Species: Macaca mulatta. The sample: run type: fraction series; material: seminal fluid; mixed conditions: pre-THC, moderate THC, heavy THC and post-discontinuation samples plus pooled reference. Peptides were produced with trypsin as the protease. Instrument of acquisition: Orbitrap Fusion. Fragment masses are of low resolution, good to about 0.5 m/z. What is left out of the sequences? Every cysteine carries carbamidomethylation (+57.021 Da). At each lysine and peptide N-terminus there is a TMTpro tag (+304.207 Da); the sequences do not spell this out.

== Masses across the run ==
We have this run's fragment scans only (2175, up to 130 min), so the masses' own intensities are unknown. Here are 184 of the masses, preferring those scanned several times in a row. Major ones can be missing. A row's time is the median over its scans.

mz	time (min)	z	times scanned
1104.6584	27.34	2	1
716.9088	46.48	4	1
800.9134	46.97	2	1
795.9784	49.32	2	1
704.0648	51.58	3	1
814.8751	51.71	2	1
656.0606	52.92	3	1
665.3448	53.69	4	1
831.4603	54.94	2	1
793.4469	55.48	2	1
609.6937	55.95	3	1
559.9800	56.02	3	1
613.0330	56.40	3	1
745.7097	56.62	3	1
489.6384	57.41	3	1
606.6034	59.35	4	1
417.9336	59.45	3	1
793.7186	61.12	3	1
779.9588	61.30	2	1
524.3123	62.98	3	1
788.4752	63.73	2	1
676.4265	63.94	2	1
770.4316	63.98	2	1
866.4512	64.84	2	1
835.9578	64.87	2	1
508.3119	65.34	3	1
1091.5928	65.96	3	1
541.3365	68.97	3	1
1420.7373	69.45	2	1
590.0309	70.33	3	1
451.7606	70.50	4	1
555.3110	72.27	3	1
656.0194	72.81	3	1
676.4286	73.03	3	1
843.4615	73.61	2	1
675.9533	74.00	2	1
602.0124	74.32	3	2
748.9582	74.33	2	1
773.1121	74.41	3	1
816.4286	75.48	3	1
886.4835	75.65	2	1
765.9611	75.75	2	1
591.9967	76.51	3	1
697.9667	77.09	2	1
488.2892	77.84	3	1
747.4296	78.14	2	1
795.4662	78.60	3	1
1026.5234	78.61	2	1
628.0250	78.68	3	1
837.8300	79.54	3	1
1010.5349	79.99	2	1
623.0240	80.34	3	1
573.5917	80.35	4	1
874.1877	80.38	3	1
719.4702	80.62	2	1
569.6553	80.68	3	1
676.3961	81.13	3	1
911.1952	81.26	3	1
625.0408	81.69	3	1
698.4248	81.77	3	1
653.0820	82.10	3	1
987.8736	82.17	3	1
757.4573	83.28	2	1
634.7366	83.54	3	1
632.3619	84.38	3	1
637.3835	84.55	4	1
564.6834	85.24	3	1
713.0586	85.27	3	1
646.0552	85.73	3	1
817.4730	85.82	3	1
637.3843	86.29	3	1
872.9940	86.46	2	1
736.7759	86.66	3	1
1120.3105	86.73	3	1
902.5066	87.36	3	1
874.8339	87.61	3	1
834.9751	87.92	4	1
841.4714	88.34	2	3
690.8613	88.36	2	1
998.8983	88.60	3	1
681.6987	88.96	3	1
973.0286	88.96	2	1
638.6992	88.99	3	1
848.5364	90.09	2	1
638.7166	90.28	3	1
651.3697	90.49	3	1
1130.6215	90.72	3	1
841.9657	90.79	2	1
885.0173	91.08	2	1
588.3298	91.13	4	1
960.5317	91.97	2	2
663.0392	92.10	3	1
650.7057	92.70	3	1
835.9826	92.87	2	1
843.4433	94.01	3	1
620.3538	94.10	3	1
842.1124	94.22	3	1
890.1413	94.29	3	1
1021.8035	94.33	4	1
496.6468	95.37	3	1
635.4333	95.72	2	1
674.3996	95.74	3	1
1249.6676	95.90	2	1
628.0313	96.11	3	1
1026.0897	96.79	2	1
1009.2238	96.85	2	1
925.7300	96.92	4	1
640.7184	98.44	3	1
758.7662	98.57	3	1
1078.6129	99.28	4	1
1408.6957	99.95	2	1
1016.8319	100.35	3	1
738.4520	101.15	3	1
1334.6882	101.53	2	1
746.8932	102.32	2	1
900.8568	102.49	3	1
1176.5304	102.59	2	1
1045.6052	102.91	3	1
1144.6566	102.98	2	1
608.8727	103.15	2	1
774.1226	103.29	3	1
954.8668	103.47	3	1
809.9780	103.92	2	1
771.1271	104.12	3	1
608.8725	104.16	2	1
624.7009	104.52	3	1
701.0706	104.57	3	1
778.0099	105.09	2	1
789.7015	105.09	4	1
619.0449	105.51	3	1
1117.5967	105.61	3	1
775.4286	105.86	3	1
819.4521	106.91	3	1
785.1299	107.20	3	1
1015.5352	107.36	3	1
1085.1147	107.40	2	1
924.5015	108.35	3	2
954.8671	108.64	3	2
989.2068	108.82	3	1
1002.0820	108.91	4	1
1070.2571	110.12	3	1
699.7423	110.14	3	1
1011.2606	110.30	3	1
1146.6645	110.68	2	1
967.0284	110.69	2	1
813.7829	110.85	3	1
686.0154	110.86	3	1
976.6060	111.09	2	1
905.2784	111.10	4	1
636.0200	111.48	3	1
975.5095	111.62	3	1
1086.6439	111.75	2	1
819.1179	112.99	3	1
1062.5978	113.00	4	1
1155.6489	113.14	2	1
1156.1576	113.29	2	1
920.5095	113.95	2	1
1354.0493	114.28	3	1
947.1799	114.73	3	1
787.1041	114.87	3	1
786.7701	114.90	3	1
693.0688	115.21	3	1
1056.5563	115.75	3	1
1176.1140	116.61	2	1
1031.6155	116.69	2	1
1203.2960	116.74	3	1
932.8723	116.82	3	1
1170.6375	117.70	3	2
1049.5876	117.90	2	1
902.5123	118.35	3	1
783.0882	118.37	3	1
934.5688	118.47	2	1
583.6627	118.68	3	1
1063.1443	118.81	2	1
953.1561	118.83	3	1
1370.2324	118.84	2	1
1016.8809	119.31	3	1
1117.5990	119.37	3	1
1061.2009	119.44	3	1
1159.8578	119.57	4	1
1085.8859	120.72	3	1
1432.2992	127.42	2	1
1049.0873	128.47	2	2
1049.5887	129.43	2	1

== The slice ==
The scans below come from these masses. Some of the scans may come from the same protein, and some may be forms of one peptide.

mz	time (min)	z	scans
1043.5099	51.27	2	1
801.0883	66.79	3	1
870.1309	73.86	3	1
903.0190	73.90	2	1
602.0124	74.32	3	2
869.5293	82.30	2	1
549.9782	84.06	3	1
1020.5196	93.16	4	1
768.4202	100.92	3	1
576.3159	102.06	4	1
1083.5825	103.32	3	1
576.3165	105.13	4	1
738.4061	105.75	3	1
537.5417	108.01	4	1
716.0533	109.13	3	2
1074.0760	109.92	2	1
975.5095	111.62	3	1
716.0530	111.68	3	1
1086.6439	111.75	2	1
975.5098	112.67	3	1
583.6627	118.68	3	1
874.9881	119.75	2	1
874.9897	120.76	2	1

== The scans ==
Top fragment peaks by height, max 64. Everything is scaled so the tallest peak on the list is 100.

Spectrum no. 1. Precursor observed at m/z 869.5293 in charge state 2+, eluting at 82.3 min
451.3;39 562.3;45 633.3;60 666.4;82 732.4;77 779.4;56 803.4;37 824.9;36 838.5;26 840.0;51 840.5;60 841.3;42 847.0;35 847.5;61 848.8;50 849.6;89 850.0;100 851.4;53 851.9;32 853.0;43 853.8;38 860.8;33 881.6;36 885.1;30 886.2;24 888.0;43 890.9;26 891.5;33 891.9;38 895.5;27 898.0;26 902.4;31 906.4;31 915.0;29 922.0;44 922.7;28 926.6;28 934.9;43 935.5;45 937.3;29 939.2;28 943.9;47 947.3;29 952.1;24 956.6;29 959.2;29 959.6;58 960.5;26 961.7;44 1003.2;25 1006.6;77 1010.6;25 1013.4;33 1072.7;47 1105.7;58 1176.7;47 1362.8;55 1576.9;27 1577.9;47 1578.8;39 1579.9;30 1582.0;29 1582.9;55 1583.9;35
Peak assignments: 451.3 (y1) | 562.3 (b2) | 633.3 (b3) | 666.4 (y3) | 732.4 (b4) | 779.4 (y4) | 803.4 (b5) | 860.8 (parent-18^2) | 935.5 (y5) | 959.6 (b6) | 960.5 (b6+i) | 1006.6 (y6) | 1072.7 (b7) | 1105.7 (y7) | 1176.7 (y8) | 1362.8 (y9)
Rank 1: AWAVARLSQK [0.90]
Protein: Albumin (ALB, Q28522)

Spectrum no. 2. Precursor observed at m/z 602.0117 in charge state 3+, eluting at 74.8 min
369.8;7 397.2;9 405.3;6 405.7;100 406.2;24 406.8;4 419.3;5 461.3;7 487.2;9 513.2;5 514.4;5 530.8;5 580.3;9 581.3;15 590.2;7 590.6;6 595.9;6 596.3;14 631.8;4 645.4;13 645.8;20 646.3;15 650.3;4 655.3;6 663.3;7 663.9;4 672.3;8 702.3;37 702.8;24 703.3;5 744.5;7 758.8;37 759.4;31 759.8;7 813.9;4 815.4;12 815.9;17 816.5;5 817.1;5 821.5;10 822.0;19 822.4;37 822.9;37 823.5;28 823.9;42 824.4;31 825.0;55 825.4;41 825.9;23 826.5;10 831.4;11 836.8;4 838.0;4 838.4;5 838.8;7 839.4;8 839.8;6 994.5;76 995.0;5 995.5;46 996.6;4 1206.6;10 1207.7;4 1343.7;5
Peak assignments: 405.7 (b4^2) | 461.3 (b1) | 487.2 (b5^2) | 530.8 (b6^2) | 580.3 (b7^2 or b2-18) | 581.3 (b2-17) | 596.3 (parent-18^3) | 645.4 (y5) | 645.8 (b8^2) | 663.3 (y11-18^2) | 672.3 (y11^2) | 702.3 (b9^2) | 744.5 (y6) | 758.8 (b10^2) | 815.9 (b11^2) | 831.4 (y7) | 994.5 (y8) | 1206.6 (y10) | 1207.7 (y10+i) | 1343.7 (y11)
Rank 1: RHPDYSVMLLLR [0.99]
Protein: Albumin (ALB, Q28522)

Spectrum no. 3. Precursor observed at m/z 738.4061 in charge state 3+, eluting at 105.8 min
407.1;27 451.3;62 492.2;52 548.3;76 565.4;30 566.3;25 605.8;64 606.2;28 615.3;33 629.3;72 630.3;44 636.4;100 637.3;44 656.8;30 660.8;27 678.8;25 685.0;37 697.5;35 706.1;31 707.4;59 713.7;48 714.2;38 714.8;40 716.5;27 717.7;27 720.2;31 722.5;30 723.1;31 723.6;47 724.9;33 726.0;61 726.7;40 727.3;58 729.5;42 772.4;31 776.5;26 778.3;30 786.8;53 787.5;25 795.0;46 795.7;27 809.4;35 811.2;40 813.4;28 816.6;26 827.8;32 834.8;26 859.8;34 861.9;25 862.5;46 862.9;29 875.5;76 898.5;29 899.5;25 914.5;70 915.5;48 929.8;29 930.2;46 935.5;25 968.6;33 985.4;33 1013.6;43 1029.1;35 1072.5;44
Peak assignments: 407.1 (y7^2) | 492.2 (y4) | 565.4 (b2) | 615.3 (b8^2) | 629.3 (y5) | 636.4 (b3) | 637.3 (b3+i) | 813.4 (y7) | 861.9 (b13^2) | 898.5 (b5 or y16^2) | 914.5 (y8) | 915.5 (y8+i) | 935.5 (b14^2) | 985.4 (y9) | 1013.6 (b6) | 1072.5 (y10)
Rank 1: LFAVYDQSATALHFLGR [0.99]
Protein: Angiotensinogen (AGT, G7MFR4)

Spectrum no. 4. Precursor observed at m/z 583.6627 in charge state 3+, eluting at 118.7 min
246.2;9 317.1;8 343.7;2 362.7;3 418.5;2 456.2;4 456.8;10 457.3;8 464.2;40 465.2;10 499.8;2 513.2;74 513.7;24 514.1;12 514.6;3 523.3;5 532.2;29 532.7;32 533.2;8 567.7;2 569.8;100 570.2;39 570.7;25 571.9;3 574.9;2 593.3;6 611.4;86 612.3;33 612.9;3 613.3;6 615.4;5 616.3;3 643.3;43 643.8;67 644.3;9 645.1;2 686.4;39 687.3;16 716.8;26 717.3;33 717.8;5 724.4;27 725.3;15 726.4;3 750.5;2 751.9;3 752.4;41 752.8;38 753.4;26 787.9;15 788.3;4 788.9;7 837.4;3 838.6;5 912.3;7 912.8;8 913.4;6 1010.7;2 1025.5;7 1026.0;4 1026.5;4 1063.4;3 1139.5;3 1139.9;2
Peak assignments: 246.2 (y2) | 317.1 (y3) | 362.7 (y6^2) | 456.8 (b5^2) | 464.2 (y4) | 465.2 (y4+i) | 513.2 (b6^2) | 532.7 (y9^2) | 567.7 (y10^2) | 569.8 (b7^2) | 593.3 (y5-18) | 611.4 (y5) | 612.3 (y5+i) | 615.4 (b2) | 643.8 (b8^2) | 686.4 (b3) | 687.3 (b3+i) | 717.3 (b9^2) | 724.4 (y6) | 725.3 (y6+i) | 752.4 (b10^2) | 787.9 (b11^2) | 837.4 (y7) | 912.3 (b5) | 1025.5 (b6) | 1063.4 (y9)
Rank 1: FYAPELLFFAAR [0.99]
Protein: Albumin (ALB, Q28522)

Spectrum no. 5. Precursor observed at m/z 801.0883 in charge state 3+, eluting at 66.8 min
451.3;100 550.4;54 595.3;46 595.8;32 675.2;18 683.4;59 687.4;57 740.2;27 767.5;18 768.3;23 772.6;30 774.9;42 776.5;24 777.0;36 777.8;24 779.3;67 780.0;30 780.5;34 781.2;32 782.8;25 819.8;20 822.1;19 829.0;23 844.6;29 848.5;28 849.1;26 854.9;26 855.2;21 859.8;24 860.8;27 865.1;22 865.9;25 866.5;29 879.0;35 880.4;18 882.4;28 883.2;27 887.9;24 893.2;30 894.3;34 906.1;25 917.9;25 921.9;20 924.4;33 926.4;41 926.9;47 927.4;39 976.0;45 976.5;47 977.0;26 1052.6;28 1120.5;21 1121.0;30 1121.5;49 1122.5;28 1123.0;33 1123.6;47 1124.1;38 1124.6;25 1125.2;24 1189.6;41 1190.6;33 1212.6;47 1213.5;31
Peak assignments: 451.3 (y1) | 550.4 (y2) | 595.3 (y7^2) | 675.2 (y8^2) | 683.4 (b3) | 687.4 (y3) | 849.1 (b11-18^2) | 859.8 (y11^2) | 926.9 (b12^2) | 976.0 (b13^2) | 1052.6 (b6) | 1189.6 (y7) | 1190.6 (y7+i) | 1212.6 (b7) | 1213.5 (b7+i)
Rank 1: SQYLQQCPFEEHVK [0.99]
Protein: Albumin (ALB, Q28522)

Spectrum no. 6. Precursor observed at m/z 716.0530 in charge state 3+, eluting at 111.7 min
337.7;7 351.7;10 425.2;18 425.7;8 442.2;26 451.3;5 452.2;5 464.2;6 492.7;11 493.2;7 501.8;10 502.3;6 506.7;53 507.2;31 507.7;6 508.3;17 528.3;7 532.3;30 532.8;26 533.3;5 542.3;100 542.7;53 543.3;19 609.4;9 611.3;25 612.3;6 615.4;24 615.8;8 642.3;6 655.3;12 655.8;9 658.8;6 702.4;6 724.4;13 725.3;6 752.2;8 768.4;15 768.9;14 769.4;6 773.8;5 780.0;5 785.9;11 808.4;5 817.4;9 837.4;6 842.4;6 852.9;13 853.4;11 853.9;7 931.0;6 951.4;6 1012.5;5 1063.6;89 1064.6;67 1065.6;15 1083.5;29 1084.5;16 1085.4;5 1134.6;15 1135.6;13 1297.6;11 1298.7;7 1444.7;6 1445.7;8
Compared with scan 4, the neutral mass is about 397.17 Da heavier. Shared peaks include that scan's y4, y5, y6, y7, y9 and y9^2. Moved by the same mass, divided by the ion's charge: scan 4's b2 to 1012.5 (b5 here), b3 to 1083.5 (b6 here), b5^2 to 655.3 (b8^2 here), b7^2 to 768.4 (b10^2 here), b8^2 to 842.4 (b11^2 here).
Peak assignments: 351.7 (b3^2) | 425.2 (b4^2) | 442.2 (b1) | 464.2 (y4) | 506.7 (b5^2) | 532.3 (y9^2) | 542.3 (b6^2) | 611.3 (y5) | 612.3 (y5+i) | 655.3 (b8^2) | 702.4 (b3) | 724.4 (y6) | 725.3 (y6+i) | 768.4 (b10^2) | 837.4 (y7) | 842.4 (b11^2) | 852.9 (y14^2) | 1012.5 (b5) | 1063.6 (y9) | 1064.6 (y9+i) | 1083.5 (b6) | 1084.5 (b6+i) | 1134.6 (y10) | 1135.6 (y10+i) | 1297.6 (y11) | 1298.7 (y11+i) | 1444.7 (y12)
Rank 1: HPYFYAPELLFFAAR [0.99]
Protein: Albumin (ALB, Q28522)

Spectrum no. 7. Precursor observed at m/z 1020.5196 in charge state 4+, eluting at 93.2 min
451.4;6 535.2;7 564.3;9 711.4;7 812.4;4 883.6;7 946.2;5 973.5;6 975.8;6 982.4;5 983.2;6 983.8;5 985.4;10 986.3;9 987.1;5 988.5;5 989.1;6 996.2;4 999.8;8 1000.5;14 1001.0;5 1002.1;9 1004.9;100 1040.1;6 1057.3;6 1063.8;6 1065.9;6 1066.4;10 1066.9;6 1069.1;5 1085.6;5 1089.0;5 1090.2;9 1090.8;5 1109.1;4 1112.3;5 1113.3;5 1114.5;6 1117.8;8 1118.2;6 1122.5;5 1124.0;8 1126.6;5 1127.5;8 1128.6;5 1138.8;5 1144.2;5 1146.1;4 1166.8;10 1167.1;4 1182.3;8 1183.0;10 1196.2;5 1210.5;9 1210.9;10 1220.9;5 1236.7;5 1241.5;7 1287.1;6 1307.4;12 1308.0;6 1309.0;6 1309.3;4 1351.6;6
Peak assignments: 451.4 (y1) | 535.2 (b2) | 564.3 (y2) | 711.4 (y3) | 812.4 (y4) | 883.6 (y5) | 973.5 (b6) | 985.4 (b23^3) | 988.5 (b15^2) | 1066.4 (b25^3) | 1090.2 (b26^3) | 1126.6 (y7) | 1210.5 (b29^3)
Rank 1: DDNPNLPPLVRPEVDVM(ox)CTAFHDNEATFLK [0.98]
Protein: Albumin (ALB, Q28522)

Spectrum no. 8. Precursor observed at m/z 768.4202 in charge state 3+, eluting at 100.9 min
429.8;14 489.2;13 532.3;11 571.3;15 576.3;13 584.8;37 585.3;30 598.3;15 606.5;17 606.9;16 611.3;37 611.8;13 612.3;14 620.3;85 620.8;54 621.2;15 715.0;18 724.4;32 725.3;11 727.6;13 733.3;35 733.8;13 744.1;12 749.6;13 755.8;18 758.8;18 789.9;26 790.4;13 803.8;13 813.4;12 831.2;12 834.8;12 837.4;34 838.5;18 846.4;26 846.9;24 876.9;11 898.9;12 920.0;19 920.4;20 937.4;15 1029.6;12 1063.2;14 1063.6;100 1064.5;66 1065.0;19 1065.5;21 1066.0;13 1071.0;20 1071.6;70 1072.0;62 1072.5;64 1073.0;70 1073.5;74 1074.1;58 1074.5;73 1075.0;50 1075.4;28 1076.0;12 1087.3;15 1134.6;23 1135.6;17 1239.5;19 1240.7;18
Peak assignments: 429.8 (b4^2) | 532.3 (y9^2) | 584.8 (b6^2) | 598.3 (b2) | 611.3 (y5) | 620.3 (b7^2) | 724.4 (y6) | 725.3 (y6+i) | 733.3 (b9^2) | 789.9 (b10^2) | 837.4 (y7) | 838.5 (y7+i) | 846.4 (b11^2) | 920.4 (b12^2) | 1063.6 (y9) | 1065.0 (b15^2) | 1134.6 (y10) | 1135.6 (y10+i) | 1239.5 (b7) | 1240.7 (b7+i)
Rank 1: RHPYFYAPELLFFAAR at M+1 [0.99]
Protein: Albumin (ALB, Q28522)

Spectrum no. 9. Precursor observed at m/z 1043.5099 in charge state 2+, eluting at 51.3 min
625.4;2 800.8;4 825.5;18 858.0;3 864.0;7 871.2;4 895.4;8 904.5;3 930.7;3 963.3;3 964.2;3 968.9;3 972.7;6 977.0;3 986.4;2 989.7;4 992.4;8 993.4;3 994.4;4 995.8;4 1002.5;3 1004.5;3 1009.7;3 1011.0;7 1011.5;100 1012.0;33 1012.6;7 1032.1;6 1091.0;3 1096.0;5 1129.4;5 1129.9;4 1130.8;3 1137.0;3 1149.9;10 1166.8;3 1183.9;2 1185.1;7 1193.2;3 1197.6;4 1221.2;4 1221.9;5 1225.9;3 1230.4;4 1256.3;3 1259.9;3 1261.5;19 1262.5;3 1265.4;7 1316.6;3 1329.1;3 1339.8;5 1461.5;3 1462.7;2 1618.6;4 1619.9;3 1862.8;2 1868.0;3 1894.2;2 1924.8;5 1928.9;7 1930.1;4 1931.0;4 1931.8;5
Peak assignments: 625.4 (y3) | 825.5 (y5) | 904.5 (b4) | 1129.4 (b6-17) | 1261.5 (b7) | 1262.5 (b7+i) | 1461.5 (b9) | 1462.7 (b9+i)
Rank 1: YM(ox)CENQDSISSK [0.90]
Protein: Albumin (ALB, Q28522)

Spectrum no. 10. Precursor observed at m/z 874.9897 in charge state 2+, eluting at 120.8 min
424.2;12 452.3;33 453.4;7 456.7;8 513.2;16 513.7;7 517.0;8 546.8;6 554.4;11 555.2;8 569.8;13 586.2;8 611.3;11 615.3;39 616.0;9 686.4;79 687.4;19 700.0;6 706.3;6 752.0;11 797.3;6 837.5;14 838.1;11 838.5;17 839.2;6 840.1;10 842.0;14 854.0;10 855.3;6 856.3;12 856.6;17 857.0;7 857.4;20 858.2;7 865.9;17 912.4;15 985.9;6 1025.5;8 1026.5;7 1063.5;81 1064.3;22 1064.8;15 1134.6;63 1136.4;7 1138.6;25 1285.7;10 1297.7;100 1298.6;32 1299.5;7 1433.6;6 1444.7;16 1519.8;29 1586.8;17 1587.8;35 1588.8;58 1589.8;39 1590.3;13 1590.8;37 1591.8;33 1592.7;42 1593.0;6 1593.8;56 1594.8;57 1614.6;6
The same neutral mass as scan 4, in a different charge state, but 2 min later. The peaks in common include that scan's b2, b3, b5, b6, y5, y7 and y9.
Peak assignments: 424.2 (a1) | 452.3 (b1) | 453.4 (b1+i) | 611.3 (y5) | 615.3 (b2) | 686.4 (b3) | 687.4 (b3+i) | 706.3 (y6-18) | 837.5 (y7) | 865.9 (parent-18^2) | 912.4 (b5) | 1025.5 (b6) | 1063.5 (y9) | 1134.6 (y10) | 1138.6 (b7) | 1285.7 (b8) | 1297.7 (y11) | 1298.6 (y11+i)
Rank 1: FYAPELLFFAAR [0.99]
Protein: Albumin (ALB, Q28522)

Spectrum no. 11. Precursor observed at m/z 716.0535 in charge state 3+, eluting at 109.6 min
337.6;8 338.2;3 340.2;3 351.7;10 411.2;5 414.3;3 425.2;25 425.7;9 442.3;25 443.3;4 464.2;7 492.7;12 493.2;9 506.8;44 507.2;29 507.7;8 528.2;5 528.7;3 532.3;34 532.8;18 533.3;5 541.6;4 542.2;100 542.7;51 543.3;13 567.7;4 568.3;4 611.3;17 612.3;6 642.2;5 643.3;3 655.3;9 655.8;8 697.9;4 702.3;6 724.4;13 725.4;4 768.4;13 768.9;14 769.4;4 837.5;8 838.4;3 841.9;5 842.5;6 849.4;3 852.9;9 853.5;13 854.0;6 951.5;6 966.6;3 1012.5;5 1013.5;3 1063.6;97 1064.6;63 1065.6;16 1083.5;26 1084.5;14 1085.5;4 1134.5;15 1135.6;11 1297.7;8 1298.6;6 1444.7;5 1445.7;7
Same precursor as scan 6, but 2 min earlier. The peaks in common include scan 6's y6, y7, y9, y9^2, y10, y11, y12 and y14^2.
Peak assignments: 351.7 (b3^2) | 414.3 (a1) | 425.2 (b4^2) | 442.3 (b1) | 443.3 (b1+i) | 464.2 (y4) | 506.8 (b5^2) | 532.3 (y9^2) | 542.2 (b6^2) | 568.3 (y10^2) | 611.3 (y5) | 612.3 (y5+i) | 655.3 (b8^2) | 702.3 (b3) | 724.4 (y6) | 725.4 (y6+i) | 768.9 (b10^2) | 837.5 (y7) | 838.4 (y7+i) | 841.9 (b11^2) | 849.4 (b4) | 852.9 (y14^2) | 966.6 (y8) | 1012.5 (b5) | 1013.5 (b5+i) | 1063.6 (y9) | 1064.6 (y9+i) | 1083.5 (b6) | 1084.5 (b6+i) | 1134.5 (y10) | 1135.6 (y10+i) | 1297.7 (y11) | 1298.6 (y11+i) | 1444.7 (y12)
Rank 1: HPYFYAPELLFFAAR [0.99]
Protein: Albumin (ALB, Q28522)

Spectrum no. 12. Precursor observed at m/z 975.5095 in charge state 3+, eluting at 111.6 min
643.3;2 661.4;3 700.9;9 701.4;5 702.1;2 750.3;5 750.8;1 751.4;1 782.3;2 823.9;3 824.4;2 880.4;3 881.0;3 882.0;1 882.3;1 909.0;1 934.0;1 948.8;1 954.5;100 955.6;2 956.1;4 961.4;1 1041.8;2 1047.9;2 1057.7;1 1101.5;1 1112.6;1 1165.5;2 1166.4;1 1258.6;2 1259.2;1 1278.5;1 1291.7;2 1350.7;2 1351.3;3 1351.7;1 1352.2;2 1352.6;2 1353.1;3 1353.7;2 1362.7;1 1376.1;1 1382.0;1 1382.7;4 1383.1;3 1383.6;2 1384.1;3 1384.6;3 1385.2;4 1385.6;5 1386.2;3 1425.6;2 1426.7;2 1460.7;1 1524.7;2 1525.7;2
Peak assignments: 700.9 (b7^2) | 701.4 (y5) | 750.3 (b8^2) | 823.9 (b9^2) | 880.4 (b10^2) | 1382.7 (b7-18)
Rank 1: NYAEAKDVFLGM(ox)FLYEYAR [0.99]
Protein: Albumin (ALB, Q28522)

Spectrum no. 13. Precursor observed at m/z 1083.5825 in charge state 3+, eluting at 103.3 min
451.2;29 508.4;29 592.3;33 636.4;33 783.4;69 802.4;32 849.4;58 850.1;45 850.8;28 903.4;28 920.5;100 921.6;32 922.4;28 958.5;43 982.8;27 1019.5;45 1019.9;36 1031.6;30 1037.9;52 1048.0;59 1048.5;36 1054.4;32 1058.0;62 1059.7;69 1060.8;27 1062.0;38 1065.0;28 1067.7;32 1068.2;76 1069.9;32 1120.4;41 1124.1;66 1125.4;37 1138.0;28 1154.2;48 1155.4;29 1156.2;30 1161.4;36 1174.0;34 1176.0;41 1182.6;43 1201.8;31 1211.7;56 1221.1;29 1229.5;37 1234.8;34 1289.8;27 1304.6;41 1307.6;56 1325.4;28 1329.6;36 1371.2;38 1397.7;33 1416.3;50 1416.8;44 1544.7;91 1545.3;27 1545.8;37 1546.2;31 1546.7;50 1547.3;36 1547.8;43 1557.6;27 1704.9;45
Peak assignments: 451.2 (y1) | 508.4 (y2) | 592.3 (b3) | 636.4 (y3) | 783.4 (y4) | 802.4 (b5) | 903.4 (b6 or y5-17) | 920.5 (y5) | 921.6 (y5+i) | 1019.5 (y6) | 1031.6 (b8) | 1156.2 (b20-18^2) | 1174.0 (y19^2) | 1182.6 (y7) | 1304.6 (b11) | 1307.6 (b22^2) | 1329.6 (y22^2) | 1371.2 (b23^2) | 1397.7 (y9) | 1416.3 (y24^2) | 1544.7 (y10) | 1704.9 (b15)
Rank 1: ISSPLTGASADSTLVFNTYVHFQGK [0.99]
Protein: Angiotensinogen (AGT, G7MFR4)

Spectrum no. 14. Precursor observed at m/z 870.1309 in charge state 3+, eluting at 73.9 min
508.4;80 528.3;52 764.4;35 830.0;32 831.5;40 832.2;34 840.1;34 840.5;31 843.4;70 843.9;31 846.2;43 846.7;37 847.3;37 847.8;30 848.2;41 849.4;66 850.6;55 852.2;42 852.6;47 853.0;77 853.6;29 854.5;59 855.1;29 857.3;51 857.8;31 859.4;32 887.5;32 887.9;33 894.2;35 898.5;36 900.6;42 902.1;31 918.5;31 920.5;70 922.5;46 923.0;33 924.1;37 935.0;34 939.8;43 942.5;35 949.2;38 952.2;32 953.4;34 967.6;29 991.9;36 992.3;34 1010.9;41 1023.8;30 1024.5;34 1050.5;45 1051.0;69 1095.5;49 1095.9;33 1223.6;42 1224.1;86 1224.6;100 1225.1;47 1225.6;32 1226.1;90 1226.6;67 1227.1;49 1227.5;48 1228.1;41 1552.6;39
Peak assignments: no assignments
Rank 1: unidentified

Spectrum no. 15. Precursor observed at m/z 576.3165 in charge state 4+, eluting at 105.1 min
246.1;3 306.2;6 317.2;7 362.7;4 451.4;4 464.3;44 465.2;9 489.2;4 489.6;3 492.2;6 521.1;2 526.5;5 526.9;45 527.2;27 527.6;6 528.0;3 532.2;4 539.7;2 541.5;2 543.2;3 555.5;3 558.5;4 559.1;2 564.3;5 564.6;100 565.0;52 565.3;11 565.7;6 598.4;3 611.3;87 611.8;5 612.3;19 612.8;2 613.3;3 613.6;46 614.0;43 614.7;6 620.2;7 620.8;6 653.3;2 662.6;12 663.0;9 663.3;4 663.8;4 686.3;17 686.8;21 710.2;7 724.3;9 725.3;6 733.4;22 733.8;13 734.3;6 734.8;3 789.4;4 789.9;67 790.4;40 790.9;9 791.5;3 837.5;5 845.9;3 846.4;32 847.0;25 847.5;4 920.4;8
Relative to scan 11, this peptide measures about 156.10 Da heavier. Recurring here: scan 11's y4, y5, y6 and y9^2. Moved by the same mass, divided by the ion's charge: that scan's b1 to 598.4 (b2 here), b8^2 to 733.4 (b9^2 here), b10^2 to 846.4 (b11^2 here).
Peak assignments: 246.1 (y2) | 317.2 (y3) | 464.3 (y4) | 465.2 (y4+i) | 526.9 (b10^3) | 532.2 (y9^2) | 564.6 (b11^3) | 598.4 (b2) | 611.3 (y5) | 613.6 (b12^3) | 663.0 (b13^3) | 686.8 (b14^3) | 724.3 (y6) | 733.4 (b9^2) | 789.9 (b10^2) | 846.4 (b11^2)
Rank 1: RHPYFYAPELLFFAAR [0.99]
Protein: Albumin (ALB, Q28522)

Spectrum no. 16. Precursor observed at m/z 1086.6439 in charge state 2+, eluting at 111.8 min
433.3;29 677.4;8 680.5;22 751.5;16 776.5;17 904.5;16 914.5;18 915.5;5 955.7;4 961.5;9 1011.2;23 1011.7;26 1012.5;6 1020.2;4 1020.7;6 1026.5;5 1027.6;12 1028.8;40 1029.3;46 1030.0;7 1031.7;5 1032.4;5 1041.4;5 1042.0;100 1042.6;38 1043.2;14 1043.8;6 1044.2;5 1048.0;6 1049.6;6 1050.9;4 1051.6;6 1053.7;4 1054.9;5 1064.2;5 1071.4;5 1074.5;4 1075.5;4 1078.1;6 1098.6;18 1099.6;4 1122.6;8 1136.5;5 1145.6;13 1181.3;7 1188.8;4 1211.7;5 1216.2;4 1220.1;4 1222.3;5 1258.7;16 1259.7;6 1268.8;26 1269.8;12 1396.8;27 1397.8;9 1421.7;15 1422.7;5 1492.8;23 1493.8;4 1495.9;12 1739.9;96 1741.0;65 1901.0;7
Peak assignments: 433.3 (b1) | 677.4 (b3) | 680.5 (y6) | 751.5 (y7) | 776.5 (b4) | 904.5 (b5) | 914.5 (y8) | 915.5 (y8+i) | 961.5 (b6) | 1027.6 (y9) | 1074.5 (b7) | 1098.6 (y10) | 1099.6 (y10+i) | 1145.6 (b8) | 1211.7 (y11) | 1258.7 (b9) | 1259.7 (b9+i) | 1268.8 (y12) | 1269.8 (y12+i) | 1396.8 (y13) | 1397.8 (y13+i) | 1421.7 (b10) | 1422.7 (b10+i) | 1492.8 (b11) | 1493.8 (b11+i) | 1495.9 (y14) | 1739.9 (y16) | 1741.0 (y16+i) | 1901.0 (b15)
Rank 1: QPFVQGLALYAPVVLPR [0.99]
Protein: Angiotensinogen (AGT, G7MFR4)

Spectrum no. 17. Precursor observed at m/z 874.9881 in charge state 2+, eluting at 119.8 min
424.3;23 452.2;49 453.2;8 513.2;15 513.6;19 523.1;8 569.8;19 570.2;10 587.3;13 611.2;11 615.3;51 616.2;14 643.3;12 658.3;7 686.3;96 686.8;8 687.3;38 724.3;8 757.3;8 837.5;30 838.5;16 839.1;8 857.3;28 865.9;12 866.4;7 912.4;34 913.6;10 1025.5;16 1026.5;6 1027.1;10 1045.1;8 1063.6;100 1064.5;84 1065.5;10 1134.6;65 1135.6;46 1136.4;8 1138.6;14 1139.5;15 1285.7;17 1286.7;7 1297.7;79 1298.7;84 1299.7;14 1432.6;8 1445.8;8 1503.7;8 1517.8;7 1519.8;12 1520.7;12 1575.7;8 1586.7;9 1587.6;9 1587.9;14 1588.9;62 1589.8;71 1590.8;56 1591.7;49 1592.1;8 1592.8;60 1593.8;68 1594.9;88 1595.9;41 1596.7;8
The same precursor as scan 10. The peaks in common include that scan's b6, b7, b8, y5, y7, y9, y10 and y11.
Peak assignments: 424.3 (a1) | 452.2 (b1) | 453.2 (b1+i) | 587.3 (a2) | 611.2 (y5) | 615.3 (b2) | 616.2 (b2+i) | 658.3 (a3) | 686.3 (b3) | 724.3 (y6) | 837.5 (y7) | 838.5 (y7+i) | 865.9 (parent-18^2) | 912.4 (b5) | 913.6 (b5+i) | 1025.5 (b6) | 1026.5 (b6+i) | 1063.6 (y9) | 1064.5 (y9+i) | 1134.6 (y10) | 1135.6 (y10+i) | 1138.6 (b7) | 1285.7 (b8) | 1286.7 (b8+i) | 1297.7 (y11) | 1432.6 (b9) | 1503.7 (b10)
Rank 1: FYAPELLFFAAR [0.99]
Protein: Albumin (ALB, Q28522)

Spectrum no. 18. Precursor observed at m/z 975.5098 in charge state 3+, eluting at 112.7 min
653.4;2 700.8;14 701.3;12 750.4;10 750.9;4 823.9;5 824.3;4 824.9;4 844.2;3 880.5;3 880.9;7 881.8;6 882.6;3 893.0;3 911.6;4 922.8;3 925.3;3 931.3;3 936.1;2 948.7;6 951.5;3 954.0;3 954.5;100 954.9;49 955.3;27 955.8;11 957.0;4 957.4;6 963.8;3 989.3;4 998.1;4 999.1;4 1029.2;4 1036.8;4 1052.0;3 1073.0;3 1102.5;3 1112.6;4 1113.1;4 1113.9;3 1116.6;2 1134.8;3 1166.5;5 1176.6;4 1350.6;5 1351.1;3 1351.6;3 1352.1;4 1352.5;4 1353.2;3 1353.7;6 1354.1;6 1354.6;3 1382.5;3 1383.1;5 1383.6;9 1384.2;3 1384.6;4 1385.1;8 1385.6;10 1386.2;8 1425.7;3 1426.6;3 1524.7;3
The same precursor as scan 12. The peaks in common include that scan's b7^2, b8^2 and y5.
Peak assignments: 653.4 (b3) | 700.8 (b7^2) | 701.3 (y5) | 750.4 (b8^2) | 1383.6 (b7-17) | 1425.7 (y11) | 1426.6 (y11+i) | 1524.7 (y12)
Rank 1: NYAEAKDVFLGM(ox)FLYEYAR [0.90]
Protein: Albumin (ALB, Q28522)

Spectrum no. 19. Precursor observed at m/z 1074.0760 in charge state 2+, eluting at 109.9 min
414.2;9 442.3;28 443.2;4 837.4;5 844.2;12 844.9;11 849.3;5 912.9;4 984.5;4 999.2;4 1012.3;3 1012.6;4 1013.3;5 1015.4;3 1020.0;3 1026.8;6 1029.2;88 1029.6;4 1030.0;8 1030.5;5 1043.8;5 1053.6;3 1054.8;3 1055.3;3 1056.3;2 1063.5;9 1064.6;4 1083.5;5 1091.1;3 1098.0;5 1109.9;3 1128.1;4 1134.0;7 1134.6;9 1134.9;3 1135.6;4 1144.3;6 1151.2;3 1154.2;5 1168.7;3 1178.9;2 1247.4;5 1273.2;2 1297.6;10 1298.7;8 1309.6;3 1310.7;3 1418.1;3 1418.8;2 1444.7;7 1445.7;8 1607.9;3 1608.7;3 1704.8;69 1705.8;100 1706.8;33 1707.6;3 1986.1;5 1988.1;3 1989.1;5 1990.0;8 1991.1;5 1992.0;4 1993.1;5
Peak assignments: 414.2 (a1) | 442.3 (b1) | 443.2 (b1+i) | 837.4 (y7) | 844.2 (y14-18^2 or y14-17^2) | 849.3 (b4) | 984.5 (a5) | 1012.6 (b5) | 1063.5 (y9) | 1083.5 (b6) | 1134.6 (y10) | 1297.6 (y11) | 1298.7 (y11+i) | 1309.6 (b8) | 1310.7 (b8+i) | 1444.7 (y12) | 1445.7 (y12+i) | 1607.9 (y13) | 1608.7 (y13+i) | 1704.8 (y14)
Rank 1: HPYFYAPELLFFAAR at M+1 [0.99]
Protein: Albumin (ALB, Q28522)

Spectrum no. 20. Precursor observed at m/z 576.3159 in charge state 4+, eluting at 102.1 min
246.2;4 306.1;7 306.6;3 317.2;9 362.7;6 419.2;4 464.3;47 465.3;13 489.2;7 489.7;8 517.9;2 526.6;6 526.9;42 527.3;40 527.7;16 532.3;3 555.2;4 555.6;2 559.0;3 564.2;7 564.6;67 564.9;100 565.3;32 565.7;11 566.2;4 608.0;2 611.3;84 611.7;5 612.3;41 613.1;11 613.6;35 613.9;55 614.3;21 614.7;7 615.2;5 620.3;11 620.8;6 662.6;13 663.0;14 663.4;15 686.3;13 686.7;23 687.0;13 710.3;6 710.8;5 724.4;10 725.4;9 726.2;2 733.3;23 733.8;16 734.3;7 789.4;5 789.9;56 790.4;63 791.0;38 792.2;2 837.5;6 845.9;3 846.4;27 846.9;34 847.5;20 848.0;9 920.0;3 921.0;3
Same precursor as scan 15, but 3 min earlier. The peaks in common include that scan's b13^3, b14^3, y2, y3, y4, y5, y6 and y9^2.
Peak assignments: 246.2 (y2) | 317.2 (y3) | 464.3 (y4) | 465.3 (y4+i) | 527.3 (b10^3) | 532.3 (y9^2) | 564.9 (b11^3) | 611.3 (y5) | 613.9 (b12^3) | 620.3 (b7^2) | 663.0 (b13^3) | 686.7 (b14^3) | 724.4 (y6) | 733.3 (b9^2) | 790.4 (b10^2) | 837.5 (y7) | 846.9 (b11^2) | 920.0 (b12^2)
Rank 1: RHPYFYAPELLFFAAR [0.99]
Protein: Albumin (ALB, Q28522)

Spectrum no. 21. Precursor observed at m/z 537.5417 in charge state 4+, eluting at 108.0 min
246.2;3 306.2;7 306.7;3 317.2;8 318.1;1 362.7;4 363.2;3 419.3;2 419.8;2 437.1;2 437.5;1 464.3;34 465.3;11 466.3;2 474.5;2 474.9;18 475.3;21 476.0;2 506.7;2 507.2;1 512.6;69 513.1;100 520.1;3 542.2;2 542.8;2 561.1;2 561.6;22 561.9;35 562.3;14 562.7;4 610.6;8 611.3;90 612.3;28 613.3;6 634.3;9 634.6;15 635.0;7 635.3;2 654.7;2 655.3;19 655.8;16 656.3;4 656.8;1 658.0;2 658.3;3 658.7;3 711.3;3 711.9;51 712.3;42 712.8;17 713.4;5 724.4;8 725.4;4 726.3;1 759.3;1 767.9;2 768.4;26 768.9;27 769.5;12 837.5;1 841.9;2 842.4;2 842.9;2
Peak assignments: 246.2 (y2) | 306.2 (y5^2) | 317.2 (y3) | 362.7 (y6^2) | 419.3 (y7^2) | 464.3 (y4) | 465.3 (y4+i) | 474.9 (y8-18^2) | 542.2 (b6^2) | 611.3 (y5) | 612.3 (y5+i) | 655.3 (b8^2) | 711.9 (b9^2) | 724.4 (y6) | 725.4 (y6+i) | 768.9 (b10^2) | 841.9 (b11^2)
Rank 1: HPYFYAPELLFFAAR at M+1 [0.99]
Protein: Albumin (ALB, Q28522)

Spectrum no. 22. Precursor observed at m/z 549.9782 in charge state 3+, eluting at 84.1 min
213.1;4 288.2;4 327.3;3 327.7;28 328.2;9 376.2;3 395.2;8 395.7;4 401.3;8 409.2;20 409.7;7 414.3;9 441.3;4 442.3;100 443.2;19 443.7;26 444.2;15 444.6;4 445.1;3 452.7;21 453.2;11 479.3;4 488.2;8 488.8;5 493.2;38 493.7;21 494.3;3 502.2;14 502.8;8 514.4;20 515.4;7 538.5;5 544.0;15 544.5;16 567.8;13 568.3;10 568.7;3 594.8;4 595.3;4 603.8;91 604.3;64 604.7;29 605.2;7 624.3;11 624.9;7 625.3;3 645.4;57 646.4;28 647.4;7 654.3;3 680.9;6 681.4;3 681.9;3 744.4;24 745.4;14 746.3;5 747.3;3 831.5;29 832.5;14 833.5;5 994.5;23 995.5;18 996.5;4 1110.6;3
Relative to scan 2, the neutral mass is about 156.10 Da lighter. Shared peaks include that scan's y5, y6, y7 and y8. Shifted by that mass, divided by the ion's charge: that scan's b4^2 to 327.7 (b3^2 here), b5^2 to 409.2 (b4^2 here), b6^2 to 452.7 (b5^2 here), b8^2 to 567.8 (b7^2 here), b9^2 to 624.3 (b8^2 here).
Peak assignments: 288.2 (y2) | 327.7 (b3^2) | 401.3 (y3) | 409.2 (b4^2) | 414.3 (a1) | 442.3 (b1) | 443.2 (b1+i) | 443.7 (b5-18^2) | 452.7 (b5^2) | 488.8 (y8-18^2) | 493.2 (b6-18^2) | 502.2 (b6^2) | 514.4 (y4) | 515.4 (y4+i) | 544.0 (parent-18^3) | 567.8 (b7^2) | 594.8 (y10-18^2) | 603.8 (y10^2) | 624.3 (b8^2) | 645.4 (y5) | 646.4 (y5+i) | 654.3 (b3) | 680.9 (b9^2) | 744.4 (y6) | 745.4 (y6+i) | 831.5 (y7) | 832.5 (y7+i) | 994.5 (y8) | 995.5 (y8+i)
Rank 1: HPDYSVMLLLR [0.99]
Protein: Albumin (ALB, Q28522)

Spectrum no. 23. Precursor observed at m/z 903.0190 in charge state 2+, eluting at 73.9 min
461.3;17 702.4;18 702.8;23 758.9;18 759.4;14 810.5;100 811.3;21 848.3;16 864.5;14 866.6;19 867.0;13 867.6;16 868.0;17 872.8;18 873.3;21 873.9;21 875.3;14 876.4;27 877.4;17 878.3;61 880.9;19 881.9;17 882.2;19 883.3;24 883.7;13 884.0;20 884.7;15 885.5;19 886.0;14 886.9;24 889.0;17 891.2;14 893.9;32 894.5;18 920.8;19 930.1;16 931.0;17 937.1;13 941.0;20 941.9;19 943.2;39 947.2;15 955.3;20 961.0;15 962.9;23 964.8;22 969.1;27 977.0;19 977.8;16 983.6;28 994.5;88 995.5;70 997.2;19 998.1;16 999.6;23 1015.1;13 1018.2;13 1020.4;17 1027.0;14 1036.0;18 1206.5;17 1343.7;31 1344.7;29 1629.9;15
Peak assignments: 461.3 (b1) | 810.5 (b4) | 811.3 (b4+i) | 893.9 (parent-18^2) | 994.5 (y8) | 995.5 (y8+i) | 1206.5 (y10) | 1343.7 (y11) | 1344.7 (y11+i) | 1629.9 (b11)
Rank 1: RHPDYSVMLLLR at M+1 [0.98]
Protein: Albumin (ALB, Q28522)

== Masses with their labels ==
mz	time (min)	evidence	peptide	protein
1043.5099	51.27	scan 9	YM(ox)CENQDSISSK	ALB
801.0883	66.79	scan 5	SQYLQQCPFEEHVK	ALB
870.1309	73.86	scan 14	unknown	-
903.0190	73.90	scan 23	RHPDYSVMLLLR at M+1	ALB
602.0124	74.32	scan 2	RHPDYSVMLLLR	ALB
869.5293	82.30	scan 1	AWAVARLSQK	ALB
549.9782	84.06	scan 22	HPDYSVMLLLR	ALB
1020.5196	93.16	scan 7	DDNPNLPPLVRPEVDVM(ox)CTAFHDNEATFLK	ALB
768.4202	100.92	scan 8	RHPYFYAPELLFFAAR at M+1	ALB
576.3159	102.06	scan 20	RHPYFYAPELLFFAAR	ALB
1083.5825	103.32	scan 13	ISSPLTGASADSTLVFNTYVHFQGK	AGT
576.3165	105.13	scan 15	RHPYFYAPELLFFAAR	ALB
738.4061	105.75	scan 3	LFAVYDQSATALHFLGR	AGT
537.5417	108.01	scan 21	HPYFYAPELLFFAAR at M+1	ALB
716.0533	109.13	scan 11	HPYFYAPELLFFAAR	ALB
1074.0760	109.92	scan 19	HPYFYAPELLFFAAR at M+1	ALB
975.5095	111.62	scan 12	NYAEAKDVFLGM(ox)FLYEYAR	ALB
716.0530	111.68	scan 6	HPYFYAPELLFFAAR	ALB
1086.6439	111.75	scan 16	QPFVQGLALYAPVVLPR	AGT
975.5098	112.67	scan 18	NYAEAKDVFLGM(ox)FLYEYAR	ALB
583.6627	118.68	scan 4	FYAPELLFFAAR	ALB
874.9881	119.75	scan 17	FYAPELLFFAAR	ALB
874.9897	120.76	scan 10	FYAPELLFFAAR	ALB

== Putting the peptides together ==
- Scans 1, 2, 4, 5, 6, 7, 8, 9, 10, 11, 12, 15, 17, 18, 19, 20, 21, 22 and 23: 10 peptides of Albumin (ALB, Q28522). These scans cover residues 44-57, 123-152, 161-176, 229-238, 279-290 and 334-364 of its 600 residues.
- Scans 3, 13 and 16: 3 peptides of Angiotensinogen (AGT, G7MFR4). These scans cover residues 221-237, 263-287 and 461-477 of its 485 residues.